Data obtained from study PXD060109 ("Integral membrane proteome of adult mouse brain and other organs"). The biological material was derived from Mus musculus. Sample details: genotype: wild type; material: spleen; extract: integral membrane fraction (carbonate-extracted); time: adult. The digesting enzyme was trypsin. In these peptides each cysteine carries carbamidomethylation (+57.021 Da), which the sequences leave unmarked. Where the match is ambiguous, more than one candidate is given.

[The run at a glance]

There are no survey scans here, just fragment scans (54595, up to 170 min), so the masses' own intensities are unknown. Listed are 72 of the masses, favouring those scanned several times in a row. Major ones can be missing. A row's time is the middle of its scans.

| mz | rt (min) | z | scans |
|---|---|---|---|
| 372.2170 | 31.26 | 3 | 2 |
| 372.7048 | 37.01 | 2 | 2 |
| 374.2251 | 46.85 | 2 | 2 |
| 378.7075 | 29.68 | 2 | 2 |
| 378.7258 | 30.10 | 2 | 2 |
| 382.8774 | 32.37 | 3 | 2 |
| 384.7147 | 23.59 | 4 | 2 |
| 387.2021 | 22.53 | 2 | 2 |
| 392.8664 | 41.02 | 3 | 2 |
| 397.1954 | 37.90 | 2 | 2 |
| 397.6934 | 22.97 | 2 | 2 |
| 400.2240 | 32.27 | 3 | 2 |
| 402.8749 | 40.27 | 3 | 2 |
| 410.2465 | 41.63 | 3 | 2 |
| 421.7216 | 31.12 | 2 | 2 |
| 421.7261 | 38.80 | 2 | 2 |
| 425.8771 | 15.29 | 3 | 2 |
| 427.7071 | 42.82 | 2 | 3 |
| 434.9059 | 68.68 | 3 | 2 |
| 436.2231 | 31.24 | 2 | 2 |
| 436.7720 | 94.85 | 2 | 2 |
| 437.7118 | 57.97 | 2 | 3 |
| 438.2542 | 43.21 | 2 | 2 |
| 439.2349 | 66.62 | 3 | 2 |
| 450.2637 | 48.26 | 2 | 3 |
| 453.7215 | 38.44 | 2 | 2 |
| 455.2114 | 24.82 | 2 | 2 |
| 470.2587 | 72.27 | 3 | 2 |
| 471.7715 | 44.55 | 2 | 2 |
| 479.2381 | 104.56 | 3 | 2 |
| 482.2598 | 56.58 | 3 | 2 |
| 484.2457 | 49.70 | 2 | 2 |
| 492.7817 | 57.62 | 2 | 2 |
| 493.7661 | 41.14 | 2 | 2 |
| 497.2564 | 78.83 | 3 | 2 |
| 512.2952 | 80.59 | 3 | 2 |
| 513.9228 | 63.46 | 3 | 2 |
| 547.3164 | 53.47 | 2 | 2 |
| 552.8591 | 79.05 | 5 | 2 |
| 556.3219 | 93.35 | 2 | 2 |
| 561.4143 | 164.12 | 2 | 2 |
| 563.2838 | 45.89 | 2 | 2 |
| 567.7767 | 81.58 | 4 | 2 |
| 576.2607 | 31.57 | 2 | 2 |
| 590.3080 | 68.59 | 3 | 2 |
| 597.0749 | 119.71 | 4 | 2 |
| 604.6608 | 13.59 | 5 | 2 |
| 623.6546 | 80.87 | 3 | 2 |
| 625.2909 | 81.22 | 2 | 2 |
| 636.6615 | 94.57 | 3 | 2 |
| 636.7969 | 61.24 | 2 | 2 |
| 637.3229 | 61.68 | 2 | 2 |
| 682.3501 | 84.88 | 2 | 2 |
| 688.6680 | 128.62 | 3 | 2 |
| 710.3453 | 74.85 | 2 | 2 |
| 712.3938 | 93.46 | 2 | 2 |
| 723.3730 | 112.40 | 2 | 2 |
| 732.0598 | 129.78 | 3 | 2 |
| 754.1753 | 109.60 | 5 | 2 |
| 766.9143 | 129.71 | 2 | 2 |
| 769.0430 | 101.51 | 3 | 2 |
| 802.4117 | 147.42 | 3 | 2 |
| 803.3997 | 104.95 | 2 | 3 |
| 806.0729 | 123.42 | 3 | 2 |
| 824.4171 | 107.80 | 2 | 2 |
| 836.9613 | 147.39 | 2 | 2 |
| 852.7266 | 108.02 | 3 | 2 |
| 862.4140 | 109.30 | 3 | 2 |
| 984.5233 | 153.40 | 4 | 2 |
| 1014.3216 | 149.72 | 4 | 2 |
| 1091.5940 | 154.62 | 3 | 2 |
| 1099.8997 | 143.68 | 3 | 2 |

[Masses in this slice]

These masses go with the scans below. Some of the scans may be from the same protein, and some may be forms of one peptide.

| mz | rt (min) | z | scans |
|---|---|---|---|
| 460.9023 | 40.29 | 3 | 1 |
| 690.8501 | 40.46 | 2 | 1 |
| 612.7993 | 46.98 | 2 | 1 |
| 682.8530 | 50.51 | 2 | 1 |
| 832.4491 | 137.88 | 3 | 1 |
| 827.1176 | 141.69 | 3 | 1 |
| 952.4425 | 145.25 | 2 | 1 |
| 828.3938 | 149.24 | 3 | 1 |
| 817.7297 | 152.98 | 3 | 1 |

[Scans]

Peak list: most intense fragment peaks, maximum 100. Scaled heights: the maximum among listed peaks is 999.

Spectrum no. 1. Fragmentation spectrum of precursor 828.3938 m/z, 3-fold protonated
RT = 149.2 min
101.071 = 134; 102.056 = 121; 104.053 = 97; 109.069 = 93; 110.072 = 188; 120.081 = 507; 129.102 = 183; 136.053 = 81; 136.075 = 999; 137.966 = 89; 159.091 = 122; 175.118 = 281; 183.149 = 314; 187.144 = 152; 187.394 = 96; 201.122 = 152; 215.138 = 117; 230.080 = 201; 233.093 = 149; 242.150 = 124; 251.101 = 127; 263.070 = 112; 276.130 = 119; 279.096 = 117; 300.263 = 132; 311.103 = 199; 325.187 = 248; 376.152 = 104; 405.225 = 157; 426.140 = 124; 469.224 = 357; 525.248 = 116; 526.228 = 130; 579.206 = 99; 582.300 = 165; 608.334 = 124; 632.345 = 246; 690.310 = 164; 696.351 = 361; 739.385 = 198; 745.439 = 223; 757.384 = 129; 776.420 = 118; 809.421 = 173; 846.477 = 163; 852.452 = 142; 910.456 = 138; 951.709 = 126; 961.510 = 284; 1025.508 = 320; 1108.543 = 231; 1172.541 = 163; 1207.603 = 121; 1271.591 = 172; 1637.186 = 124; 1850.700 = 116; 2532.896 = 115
Top candidate: YDPINSMLTIYM(+15.99)DTLNIFM(+15.99)R - secure, 98%
Source protein: Growth hormone-inducible transmembrane protein (Ghitm, Q91VC9)
Fragment assignments: 104.053 is imm(M); 120.081 is imm(F); 136.075 is imm(Y); 175.118 is y1; 251.101 is a2; 279.096 is b2; 325.187 is PIN internal; 376.152 is b3; 405.225 is y6(2+); 469.224 is y3; 582.300 is y4; 690.310 is b6; 696.351 is y5; 745.439 is y6-CH4SO; 809.421 is y6; 961.510 is y8-CH4SO; 1025.508 is y8; 1108.543 is y9-CH4SO; 1172.541 is y9

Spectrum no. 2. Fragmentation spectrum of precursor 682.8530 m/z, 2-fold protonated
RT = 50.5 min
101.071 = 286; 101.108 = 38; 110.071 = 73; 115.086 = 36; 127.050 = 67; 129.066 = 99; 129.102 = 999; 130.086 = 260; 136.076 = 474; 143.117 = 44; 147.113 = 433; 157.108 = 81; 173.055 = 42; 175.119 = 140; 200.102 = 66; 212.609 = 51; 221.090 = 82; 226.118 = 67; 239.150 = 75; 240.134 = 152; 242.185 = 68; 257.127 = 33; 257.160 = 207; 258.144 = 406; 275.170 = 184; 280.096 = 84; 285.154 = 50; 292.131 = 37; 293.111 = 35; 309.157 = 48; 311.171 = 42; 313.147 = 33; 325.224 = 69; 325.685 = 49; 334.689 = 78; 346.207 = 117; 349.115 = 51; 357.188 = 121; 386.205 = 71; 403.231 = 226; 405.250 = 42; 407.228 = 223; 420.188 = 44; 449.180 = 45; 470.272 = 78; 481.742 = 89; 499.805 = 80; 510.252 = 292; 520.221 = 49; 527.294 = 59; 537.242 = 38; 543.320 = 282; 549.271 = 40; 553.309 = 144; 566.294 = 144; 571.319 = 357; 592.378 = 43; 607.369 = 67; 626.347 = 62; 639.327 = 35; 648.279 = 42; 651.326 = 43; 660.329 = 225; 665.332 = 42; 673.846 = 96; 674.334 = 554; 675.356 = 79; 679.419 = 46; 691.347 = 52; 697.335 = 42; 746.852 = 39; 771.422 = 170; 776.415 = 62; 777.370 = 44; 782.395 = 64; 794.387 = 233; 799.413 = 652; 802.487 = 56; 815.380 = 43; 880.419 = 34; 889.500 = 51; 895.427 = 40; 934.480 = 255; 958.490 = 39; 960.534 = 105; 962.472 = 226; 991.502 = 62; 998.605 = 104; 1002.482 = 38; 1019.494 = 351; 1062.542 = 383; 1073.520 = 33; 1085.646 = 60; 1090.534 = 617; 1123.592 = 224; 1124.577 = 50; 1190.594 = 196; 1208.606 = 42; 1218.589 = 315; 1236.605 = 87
Top candidate: RAEITPMYGAQK - secure, 99%
Source protein: Growth hormone-inducible transmembrane protein (Ghitm, Q91VC9)
Fragment assignments: 101.071 is imm(Q); 101.108 is imm(K); 129.066 is GA internal; 129.102 is y1-H2O; 130.086 is y1-NH3; 136.076 is imm(Y); 147.113 is y1; 200.102 is AQ internal; 221.090 is YG internal; 257.127 is GAQ internal; 257.160 is y2-H2O; 258.144 is y2-NH3; 275.170 is y2; 292.131 is YGA internal; 325.685 is b6-H2O(2+); 334.689 is b6(2+); 346.207 is y3; 357.188 is b3; 386.205 is y4-NH3; 403.231 is y4; 420.188 is YGAQ internal; 470.272 is b4; 481.742 is b8(2+); 510.252 is b9(2+); 520.221 is PMYGA internal; 549.271 is y5-NH3; 553.309 is b5-H2O; 566.294 is y5; 571.319 is b5; 648.279 is PMYGAQ internal; 673.846 is prec-H2O(2+); 674.334 is prec-NH3(2+); 697.335 is y6; 771.422 is a7; 782.395 is b7-NH3; 794.387 is y7; 799.413 is b7; 895.427 is y8; 934.480 is a8; 962.472 is b8; 991.502 is y9-NH3; 1002.482 is b9-NH3; 1019.494 is b9; 1062.542 is a10; 1090.534 is b10; 1190.594 is y11-H2O; 1208.606 is y11; 1218.589 is b11

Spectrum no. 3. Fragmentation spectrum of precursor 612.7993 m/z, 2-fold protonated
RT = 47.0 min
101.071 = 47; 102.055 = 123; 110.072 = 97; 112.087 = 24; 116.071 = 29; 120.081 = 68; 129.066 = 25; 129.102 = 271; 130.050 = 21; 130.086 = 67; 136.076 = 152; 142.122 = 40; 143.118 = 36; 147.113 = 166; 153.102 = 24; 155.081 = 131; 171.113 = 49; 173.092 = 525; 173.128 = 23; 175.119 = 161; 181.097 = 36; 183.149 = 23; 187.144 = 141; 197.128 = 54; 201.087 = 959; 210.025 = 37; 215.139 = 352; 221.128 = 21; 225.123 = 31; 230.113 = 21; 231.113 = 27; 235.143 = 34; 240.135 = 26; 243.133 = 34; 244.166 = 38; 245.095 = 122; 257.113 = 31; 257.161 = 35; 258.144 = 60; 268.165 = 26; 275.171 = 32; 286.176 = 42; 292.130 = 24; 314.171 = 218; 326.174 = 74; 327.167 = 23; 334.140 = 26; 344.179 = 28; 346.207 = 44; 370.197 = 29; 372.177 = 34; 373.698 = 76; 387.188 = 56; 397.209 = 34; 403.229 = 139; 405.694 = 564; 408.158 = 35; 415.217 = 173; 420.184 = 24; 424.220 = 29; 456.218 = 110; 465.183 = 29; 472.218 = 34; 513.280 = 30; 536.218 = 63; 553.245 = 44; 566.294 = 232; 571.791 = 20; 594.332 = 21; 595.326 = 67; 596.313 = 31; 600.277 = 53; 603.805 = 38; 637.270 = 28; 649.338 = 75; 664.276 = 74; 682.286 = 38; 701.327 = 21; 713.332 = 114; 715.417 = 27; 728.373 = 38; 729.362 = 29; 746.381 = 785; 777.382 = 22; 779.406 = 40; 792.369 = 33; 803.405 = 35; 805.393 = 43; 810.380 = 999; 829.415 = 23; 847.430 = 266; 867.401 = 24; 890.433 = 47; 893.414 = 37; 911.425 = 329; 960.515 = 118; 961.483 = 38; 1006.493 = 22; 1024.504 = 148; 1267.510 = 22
Against scan 2, this peptide measures about 140.11 Da lighter. The peaks in common include scan 2's y1, y2, y3, y4 and y5.
Top candidate: AEITPM(+15.99)YGAQK - secure, 99%
Source protein: Growth hormone-inducible transmembrane protein (Ghitm, Q91VC9)
Fragment assignments: 101.071 is imm(Q); 102.055 is imm(E); 129.066 is GA internal; 129.102 is y1-H2O; 130.086 is y1-NH3; 136.076 is imm(Y); 147.113 is y1; 173.092 is a2; 187.144 is IT-CO internal; 197.128 is IT-H2O internal; 201.087 is b2; 215.139 is IT internal; 225.123 is EI-H2O internal; 243.133 is EI internal; 245.095 is PM(+15.99) internal; 257.161 is y2-H2O; 258.144 is y2-NH3; 275.171 is y2; 286.176 is a3; 292.130 is YGA internal; 314.171 is b3; 344.179 is EIT internal; 346.207 is y3; 373.698 is y7-CH4SO(2+); 397.209 is b4-H2O; 403.229 is y4; 405.694 is y7(2+); 408.158 is PM(+15.99)Y internal; 415.217 is b4; 420.184 is YGAQ internal; 424.220 is y8-CH4SO(2+); 456.218 is y8(2+); 465.183 is PM(+15.99)YG internal; 536.218 is PM(+15.99)YGA internal; 566.294 is y5; 664.276 is PM(+15.99)YGAQ internal; 713.332 is y6; 746.381 is y7-CH4SO; 810.380 is y7; 847.430 is y8-CH4SO; 893.414 is y8-H2O; 911.425 is y8; 960.515 is y9-CH4SO; 1006.493 is y9-H2O; 1024.504 is y9

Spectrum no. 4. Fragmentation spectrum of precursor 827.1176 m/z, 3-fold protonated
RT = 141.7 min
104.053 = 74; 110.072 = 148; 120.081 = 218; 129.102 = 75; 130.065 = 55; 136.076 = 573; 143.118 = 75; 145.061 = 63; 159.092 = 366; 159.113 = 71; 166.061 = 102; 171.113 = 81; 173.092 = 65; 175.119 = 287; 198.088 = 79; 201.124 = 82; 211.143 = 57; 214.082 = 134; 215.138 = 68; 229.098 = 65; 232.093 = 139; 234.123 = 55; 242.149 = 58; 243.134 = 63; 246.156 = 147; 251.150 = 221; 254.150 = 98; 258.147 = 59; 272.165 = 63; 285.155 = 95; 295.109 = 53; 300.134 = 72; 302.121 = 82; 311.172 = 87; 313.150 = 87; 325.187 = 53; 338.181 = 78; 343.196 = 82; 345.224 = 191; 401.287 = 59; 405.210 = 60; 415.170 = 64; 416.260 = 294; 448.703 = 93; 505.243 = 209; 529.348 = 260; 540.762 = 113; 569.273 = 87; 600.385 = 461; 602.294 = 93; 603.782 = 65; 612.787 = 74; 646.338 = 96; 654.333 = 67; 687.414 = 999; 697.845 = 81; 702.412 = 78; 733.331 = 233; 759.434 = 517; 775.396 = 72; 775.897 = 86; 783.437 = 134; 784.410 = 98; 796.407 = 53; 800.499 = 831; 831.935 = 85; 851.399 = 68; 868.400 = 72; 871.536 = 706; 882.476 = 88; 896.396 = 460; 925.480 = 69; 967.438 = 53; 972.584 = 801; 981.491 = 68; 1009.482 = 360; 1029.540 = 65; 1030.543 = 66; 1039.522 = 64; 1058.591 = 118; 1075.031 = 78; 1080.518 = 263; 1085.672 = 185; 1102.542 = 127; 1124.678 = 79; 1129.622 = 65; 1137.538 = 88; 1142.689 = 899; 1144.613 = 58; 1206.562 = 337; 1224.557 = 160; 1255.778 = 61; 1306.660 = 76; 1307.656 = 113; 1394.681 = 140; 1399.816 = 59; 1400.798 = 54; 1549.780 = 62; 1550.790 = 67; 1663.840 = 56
Top candidate: IHSTYMYLAGSIGLTALSALAVAR - secure, 99%
Source protein: Growth hormone-inducible transmembrane protein (Ghitm, Q91VC9)
Fragment assignments: 104.053 is imm(M); 110.072 is imm(H); 136.076 is imm(Y); 143.118 is IG-CO internal; 145.061 is GS internal; 171.113 is IG internal; 173.092 is TA internal; 175.119 is y1; 201.124 is SI internal; 215.138 is LT internal; 242.149 is LAG internal; 246.156 is y2; 251.150 is b2; 258.147 is GSI internal; 295.109 is YM internal; 338.181 is b3; 343.196 is GLTA internal; 345.224 is y3; 416.260 is y4; 448.703 is b7(2+); 505.243 is b8(2+); 529.348 is y5; 540.762 is b9(2+); 569.273 is b10(2+); 600.385 is y6; 602.294 is b5; 603.782 is b11-H2O(2+); 612.787 is b11(2+); 687.414 is y7; 697.845 is b13(2+); 733.331 is b6; 800.499 is y8; 868.400 is a7; 871.536 is y9; 896.396 is b7; 972.584 is y10; 981.491 is a8; 1009.482 is b8; 1080.518 is b9; 1085.672 is y11; 1124.678 is y12-H2O; 1137.538 is b10; 1142.689 is y12; 1206.562 is b11-H2O; 1255.778 is y13; 1394.681 is b13; 1399.816 is y15

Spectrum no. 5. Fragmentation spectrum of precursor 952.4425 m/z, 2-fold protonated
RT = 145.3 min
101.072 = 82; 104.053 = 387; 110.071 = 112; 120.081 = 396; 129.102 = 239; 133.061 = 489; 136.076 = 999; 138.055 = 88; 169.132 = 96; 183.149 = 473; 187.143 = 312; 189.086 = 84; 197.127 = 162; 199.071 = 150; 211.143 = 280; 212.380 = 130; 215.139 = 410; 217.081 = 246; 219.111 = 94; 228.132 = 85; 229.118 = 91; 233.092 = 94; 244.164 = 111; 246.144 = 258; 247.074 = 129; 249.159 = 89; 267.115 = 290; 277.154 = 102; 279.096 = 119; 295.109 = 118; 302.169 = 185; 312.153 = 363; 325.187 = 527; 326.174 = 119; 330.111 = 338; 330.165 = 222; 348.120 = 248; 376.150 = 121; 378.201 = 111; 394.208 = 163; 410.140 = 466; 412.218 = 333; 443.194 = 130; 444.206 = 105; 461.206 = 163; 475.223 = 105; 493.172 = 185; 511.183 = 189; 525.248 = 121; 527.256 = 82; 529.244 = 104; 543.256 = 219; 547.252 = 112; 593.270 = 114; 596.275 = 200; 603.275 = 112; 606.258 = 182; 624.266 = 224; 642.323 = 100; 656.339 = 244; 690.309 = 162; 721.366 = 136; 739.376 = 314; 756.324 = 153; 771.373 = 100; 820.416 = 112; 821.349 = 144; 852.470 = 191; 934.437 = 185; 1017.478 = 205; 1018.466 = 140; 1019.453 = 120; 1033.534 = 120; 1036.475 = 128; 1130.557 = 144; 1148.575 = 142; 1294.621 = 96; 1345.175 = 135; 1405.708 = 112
Compared with scan 1, this peptide measures about 579.29 Da lighter. Shared peaks include that scan's b2, b3 and b6.
Top candidate: YDPINSMLTIYMDTLN - secure, 99%
Source protein: Growth hormone-inducible transmembrane protein (Ghitm, Q91VC9)
Fragment assignments: 104.053 is imm(M); 133.061 is y1; 136.076 is imm(Y); 229.118 is y2-NH3; 246.144 is y2; 279.096 is b2; 325.187 is PIN internal; 326.174 is DPI internal; 330.111 is MDT-H2O internal; 330.165 is y3-NH3; 348.120 is MDT internal; 376.150 is b3; 378.201 is TIY internal; 410.140 is YMD internal; 412.218 is PINS internal; 444.206 is y4-H2O; 461.206 is MDTL internal; 511.183 is YMDT internal; 543.256 is PINSM internal; 603.275 is b5; 656.339 is PINSML internal; 690.309 is b6; 756.324 is y6; 821.349 is b7; 934.437 is b8; 1017.478 is b9-H2O; 1018.466 is b9-NH3; 1130.557 is b10-H2O; 1148.575 is b10

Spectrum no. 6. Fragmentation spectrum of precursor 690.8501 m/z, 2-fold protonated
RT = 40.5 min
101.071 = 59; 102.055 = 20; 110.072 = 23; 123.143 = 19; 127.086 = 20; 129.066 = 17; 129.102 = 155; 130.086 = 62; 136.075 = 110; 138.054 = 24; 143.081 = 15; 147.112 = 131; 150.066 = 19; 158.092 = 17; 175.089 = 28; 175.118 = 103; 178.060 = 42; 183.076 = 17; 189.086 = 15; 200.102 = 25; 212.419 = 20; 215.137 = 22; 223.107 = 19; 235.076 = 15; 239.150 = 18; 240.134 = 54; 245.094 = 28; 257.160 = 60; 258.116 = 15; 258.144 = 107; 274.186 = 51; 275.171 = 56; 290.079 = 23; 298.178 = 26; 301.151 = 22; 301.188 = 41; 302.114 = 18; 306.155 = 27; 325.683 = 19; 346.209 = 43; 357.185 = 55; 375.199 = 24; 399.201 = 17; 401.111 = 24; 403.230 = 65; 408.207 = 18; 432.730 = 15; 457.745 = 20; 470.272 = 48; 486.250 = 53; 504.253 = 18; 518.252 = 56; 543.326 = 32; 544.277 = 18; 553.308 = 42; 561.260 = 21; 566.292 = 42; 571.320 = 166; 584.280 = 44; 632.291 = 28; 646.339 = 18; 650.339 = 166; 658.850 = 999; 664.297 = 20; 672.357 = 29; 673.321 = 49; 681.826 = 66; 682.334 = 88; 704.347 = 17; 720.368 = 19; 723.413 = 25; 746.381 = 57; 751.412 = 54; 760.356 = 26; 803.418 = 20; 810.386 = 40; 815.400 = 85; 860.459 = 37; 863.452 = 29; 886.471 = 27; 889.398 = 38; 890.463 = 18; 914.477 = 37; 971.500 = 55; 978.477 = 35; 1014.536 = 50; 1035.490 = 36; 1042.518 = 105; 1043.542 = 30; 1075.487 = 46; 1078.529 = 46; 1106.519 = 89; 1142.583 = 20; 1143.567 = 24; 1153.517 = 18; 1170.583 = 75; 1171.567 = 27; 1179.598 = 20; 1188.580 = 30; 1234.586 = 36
Relative to scan 2, this peptide measures about 15.99 Da heavier. Shared peaks include that scan's b3, b4, b5, y1, y2, y3, y4 and y5. Shifted by that mass, divided by the ion's charge: that scan's b7 to 815.400, b8 to 978.477, b9 to 1035.490, b9(2+) to 518.252, b10 to 1106.519.
Top candidate: RAEITPM(+15.99)YGAQK - secure, 99%
Source protein: Growth hormone-inducible transmembrane protein (Ghitm, Q91VC9)
Fragment assignments: 101.071 is imm(Q); 102.055 is imm(E); 129.102 is y1-H2O; 130.086 is y1-NH3; 136.075 is imm(Y); 147.112 is y1; 257.160 is y2-H2O; 258.144 is y2-NH3; 275.171 is y2; 325.683 is b6-H2O(2+); 346.209 is y3; 357.185 is b3; 399.201 is b7-H2O(2+); 403.230 is y4; 408.207 is b7(2+); 470.272 is b4; 504.253 is y9-NH3(2+); 518.252 is b9(2+); 543.326 is a5; 553.308 is b5-H2O; 566.292 is y5; 571.320 is b5; 658.850 is prec-CH4SO(2+); 682.334 is prec-NH3(2+); 746.381 is y7-CH4SO; 751.412 is b7-CH4SO; 810.386 is y7; 815.400 is b7; 914.477 is b8-CH4SO; 978.477 is b8; 1035.490 is b9; 1078.529 is a10; 1106.519 is b10; 1170.583 is b11-CH4SO; 1234.586 is b11

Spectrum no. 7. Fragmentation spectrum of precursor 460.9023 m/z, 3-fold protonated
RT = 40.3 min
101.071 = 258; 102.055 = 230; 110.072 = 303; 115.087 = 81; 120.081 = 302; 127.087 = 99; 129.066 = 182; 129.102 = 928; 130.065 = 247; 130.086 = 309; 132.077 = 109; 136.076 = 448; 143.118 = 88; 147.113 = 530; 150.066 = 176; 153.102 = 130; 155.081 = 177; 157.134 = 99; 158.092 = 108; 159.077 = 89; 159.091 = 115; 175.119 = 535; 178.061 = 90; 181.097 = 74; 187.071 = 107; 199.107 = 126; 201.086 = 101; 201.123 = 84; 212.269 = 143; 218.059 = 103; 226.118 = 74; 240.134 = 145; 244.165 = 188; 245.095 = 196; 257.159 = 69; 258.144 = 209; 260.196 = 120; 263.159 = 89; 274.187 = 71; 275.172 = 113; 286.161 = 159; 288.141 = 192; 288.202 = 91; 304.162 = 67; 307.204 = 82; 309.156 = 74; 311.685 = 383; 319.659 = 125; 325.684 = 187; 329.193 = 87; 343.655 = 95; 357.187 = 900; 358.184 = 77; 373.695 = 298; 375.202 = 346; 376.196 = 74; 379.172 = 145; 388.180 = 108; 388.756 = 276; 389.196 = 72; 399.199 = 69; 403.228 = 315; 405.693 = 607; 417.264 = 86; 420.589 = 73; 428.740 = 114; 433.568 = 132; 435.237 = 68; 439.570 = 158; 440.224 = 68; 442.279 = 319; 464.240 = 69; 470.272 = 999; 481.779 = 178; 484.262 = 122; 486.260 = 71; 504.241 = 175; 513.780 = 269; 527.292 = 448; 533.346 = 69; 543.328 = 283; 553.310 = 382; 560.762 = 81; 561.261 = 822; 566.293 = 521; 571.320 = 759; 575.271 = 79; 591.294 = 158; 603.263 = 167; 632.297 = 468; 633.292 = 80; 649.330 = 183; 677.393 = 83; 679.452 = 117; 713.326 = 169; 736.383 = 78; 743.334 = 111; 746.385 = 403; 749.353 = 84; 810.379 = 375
The same neutral mass as scan 6, at another charge and at about the same time. Shared peaks include that scan's b3, b4, b5, y1, y2, y4, y5 and y7.
Top candidate: RAEITPM(+15.99)YGAQK - secure, 99%
Source protein: Growth hormone-inducible transmembrane protein (Ghitm, Q91VC9)
Fragment assignments: 101.071 is imm(Q); 102.055 is imm(E); 129.102 is y1-H2O; 130.086 is y1-NH3; 136.076 is imm(Y); 147.113 is y1; 257.159 is y2-H2O; 258.144 is y2-NH3; 275.172 is y2; 286.161 is b5(2+); 325.684 is b6-H2O(2+); 329.193 is a3; 357.187 is b3; 373.695 is y7-CH4SO(2+); 399.199 is b7-H2O(2+); 403.228 is y4; 405.693 is y7(2+); 439.570 is prec-CH4SO(3+); 442.279 is a4; 470.272 is b4; 504.241 is y9-NH3(2+); 553.310 is b5-H2O; 566.293 is y5; 571.320 is b5; 649.330 is y6-CH4SO; 713.326 is y6; 746.385 is y7-CH4SO; 810.379 is y7

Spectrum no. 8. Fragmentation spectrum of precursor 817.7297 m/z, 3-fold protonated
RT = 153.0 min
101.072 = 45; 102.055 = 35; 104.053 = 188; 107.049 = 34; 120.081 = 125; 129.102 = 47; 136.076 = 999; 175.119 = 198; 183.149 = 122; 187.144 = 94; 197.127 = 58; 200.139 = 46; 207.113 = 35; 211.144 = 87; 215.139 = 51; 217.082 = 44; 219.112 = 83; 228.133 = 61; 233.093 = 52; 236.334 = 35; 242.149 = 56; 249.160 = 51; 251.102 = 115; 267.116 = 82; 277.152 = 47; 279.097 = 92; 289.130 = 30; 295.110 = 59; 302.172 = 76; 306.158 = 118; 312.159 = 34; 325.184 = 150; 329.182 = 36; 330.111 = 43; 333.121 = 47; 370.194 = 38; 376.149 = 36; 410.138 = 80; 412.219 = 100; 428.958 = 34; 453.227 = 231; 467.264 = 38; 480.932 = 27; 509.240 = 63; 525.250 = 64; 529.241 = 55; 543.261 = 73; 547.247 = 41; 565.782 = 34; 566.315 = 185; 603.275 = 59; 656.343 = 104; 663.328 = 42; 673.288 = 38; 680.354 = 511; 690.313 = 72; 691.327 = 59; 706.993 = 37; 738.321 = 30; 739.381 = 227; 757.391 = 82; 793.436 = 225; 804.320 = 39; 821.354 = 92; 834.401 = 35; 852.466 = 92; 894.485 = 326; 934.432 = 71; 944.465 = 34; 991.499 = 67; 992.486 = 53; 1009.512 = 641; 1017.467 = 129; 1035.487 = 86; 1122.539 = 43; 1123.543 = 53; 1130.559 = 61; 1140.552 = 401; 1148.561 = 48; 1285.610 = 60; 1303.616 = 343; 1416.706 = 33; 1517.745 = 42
Relative to scan 1, the neutral mass is about 31.99 Da lighter. The peaks in common include that scan's b2, b3, b6 and y1. Shifted by that mass: scan 1's y9 to 1140.552.
Top candidate: YDPINSMLTIYMDTLNIFMR - secure, 99%
Source protein: Growth hormone-inducible transmembrane protein (Ghitm, Q91VC9)
Fragment assignments: 104.053 is imm(M); 120.081 is imm(F); 136.076 is imm(Y); 175.119 is y1; 183.149 is PI-CO internal; 187.144 is LT-CO internal; 197.127 is LT-H2O internal; 200.139 is IN-CO internal; 211.144 is PI internal; 215.139 is LT internal; 217.082 is DT internal; 228.133 is IN internal; 249.160 is IY-CO internal; 251.102 is a2; 267.116 is YM-CO internal; 277.152 is IY internal; 279.097 is b2; 289.130 is y2-NH3; 295.110 is YM internal; 306.158 is y2; 325.184 is PIN internal; 329.182 is TLN internal; 333.121 is NSM internal; 376.149 is b3; 410.138 is YMD internal; 412.219 is PINS internal; 453.227 is y3; 509.240 is TIYM internal; 543.261 is PINSM internal; 566.315 is y4; 603.275 is b5; 656.343 is PINSML internal; 663.328 is y5-NH3; 673.288 is b6-NH3; 680.354 is y5; 690.313 is b6; 793.436 is y6; 804.320 is b7-NH3; 821.354 is b7; 894.485 is y7; 934.432 is b8; 991.499 is y8-H2O; 992.486 is y8-NH3; 1009.512 is y8; 1017.467 is b9-H2O; 1035.487 is b9; 1122.539 is y9-H2O; 1123.543 is y9-H2O 13C; 1130.559 is b10-H2O; 1140.552 is y9; 1148.561 is b10; 1285.610 is y10-H2O; 1303.616 is y10; 1416.706 is y11; 1517.745 is y12

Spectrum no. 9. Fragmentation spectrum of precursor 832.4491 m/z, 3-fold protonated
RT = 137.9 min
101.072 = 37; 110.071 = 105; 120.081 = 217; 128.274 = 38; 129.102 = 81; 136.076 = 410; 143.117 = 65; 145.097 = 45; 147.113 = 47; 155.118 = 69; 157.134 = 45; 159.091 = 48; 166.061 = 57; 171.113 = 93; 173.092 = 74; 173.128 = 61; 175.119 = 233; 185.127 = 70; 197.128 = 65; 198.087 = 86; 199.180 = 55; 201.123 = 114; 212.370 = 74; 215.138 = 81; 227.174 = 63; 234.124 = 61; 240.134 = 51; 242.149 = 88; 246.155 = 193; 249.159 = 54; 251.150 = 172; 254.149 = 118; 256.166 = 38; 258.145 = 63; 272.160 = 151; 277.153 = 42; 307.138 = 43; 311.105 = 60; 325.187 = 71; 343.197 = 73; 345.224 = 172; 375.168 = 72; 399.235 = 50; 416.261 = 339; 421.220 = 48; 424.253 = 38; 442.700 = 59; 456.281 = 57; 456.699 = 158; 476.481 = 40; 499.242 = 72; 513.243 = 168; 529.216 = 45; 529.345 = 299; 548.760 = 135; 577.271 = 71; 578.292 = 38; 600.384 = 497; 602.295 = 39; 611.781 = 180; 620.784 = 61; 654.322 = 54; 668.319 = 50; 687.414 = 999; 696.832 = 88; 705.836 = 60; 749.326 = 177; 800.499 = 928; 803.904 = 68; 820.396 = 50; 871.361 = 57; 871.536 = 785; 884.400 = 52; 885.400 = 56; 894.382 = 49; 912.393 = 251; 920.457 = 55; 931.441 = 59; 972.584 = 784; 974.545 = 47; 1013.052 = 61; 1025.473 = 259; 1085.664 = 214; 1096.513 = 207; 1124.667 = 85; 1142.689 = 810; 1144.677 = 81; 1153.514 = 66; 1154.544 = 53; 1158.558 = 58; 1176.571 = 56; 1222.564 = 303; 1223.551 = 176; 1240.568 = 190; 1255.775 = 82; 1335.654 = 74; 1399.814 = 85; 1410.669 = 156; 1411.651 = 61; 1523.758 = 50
Against scan 4, this peptide measures about 15.99 Da heavier. The peaks in common include scan 4's y7, y8, y9, y10, y11, y12, y13 and y15. Moved by the same mass, divided by the ion's charge: that scan's b6 to 749.326, b7 to 912.393, b7(2+) to 456.699, b8 to 1025.473, b8(2+) to 513.243.
Top candidate: IHSTYM(+15.99)YLAGSIGLTALSALAVAR - secure, 99%
Source protein: Growth hormone-inducible transmembrane protein (Ghitm, Q91VC9)
Fragment assignments: 110.071 is imm(H); 136.076 is imm(Y); 143.117 is IG-CO internal; 145.097 is TA-CO internal; 157.134 is LA-CO internal; 171.113 is IG internal; 173.092 is TA internal; 173.128 is SI-CO internal; 175.119 is y1; 185.127 is LA internal; 197.128 is LT-H2O internal; 201.123 is SI internal; 215.138 is LT internal; 240.134 is GSI-H2O internal; 242.149 is LAG internal; 246.155 is y2; 249.159 is YL-CO internal; 251.150 is b2; 254.149 is GLT-H2O internal; 256.166 is ALA internal; 258.145 is GSI internal; 272.160 is GLT internal; 277.153 is YL internal; 311.105 is YM(+15.99) internal; 343.197 is GLTA internal; 345.224 is y3; 375.168 is b6(2+); 399.235 is y4-NH3; 416.261 is y4; 421.220 is b4-H2O; 456.699 is b7(2+); 513.243 is b8(2+); 529.345 is y5; 548.760 is b9(2+); 577.271 is b10(2+); 600.384 is y6; 602.295 is b5; 611.781 is b11-H2O(2+); 620.784 is b11(2+); 668.319 is b12-H2O(2+); 687.414 is y7; 696.832 is b13-H2O(2+); 705.836 is b13(2+); 749.326 is b6; 800.499 is y8; 803.904 is b15-H2O(2+); 871.536 is y9; 884.400 is a7; 885.400 is a7 13C; 894.382 is b7-H2O; 912.393 is b7; 972.584 is y10; 1025.473 is b8; 1085.664 is y11; 1096.513 is b9; 1142.689 is y12; 1176.571 is b11-CH4SO; 1222.564 is b11-H2O; 1240.568 is b11; 1255.775 is y13; 1399.814 is y15; 1410.669 is b13; 1523.758 is b14

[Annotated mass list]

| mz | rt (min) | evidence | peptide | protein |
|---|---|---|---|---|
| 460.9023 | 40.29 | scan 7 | RAEITPM(+15.99)YGAQK | Ghitm |
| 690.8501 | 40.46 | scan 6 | RAEITPM(+15.99)YGAQK | Ghitm |
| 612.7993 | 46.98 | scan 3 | AEITPM(+15.99)YGAQK | Ghitm |
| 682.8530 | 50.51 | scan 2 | RAEITPMYGAQK | Ghitm |
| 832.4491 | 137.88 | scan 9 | IHSTYM(+15.99)YLAGSIGLTALSALAVAR | Ghitm |
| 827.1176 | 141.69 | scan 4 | IHSTYMYLAGSIGLTALSALAVAR | Ghitm |
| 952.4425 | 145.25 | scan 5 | YDPINSMLTIYMDTLN | Ghitm |
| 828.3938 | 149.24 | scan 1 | YDPINSMLTIYM(+15.99)DTLNIFM(+15.99)R | Ghitm |
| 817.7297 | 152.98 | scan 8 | YDPINSMLTIYMDTLNIFMR | Ghitm |

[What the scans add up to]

- Scans 1, 2, 3, 4, 5, 6, 7, 8 and 9: 5 peptides of Growth hormone-inducible transmembrane protein (Ghitm, Q91VC9). These scans cover residues 125-148 and 302-333 of its 346 residues.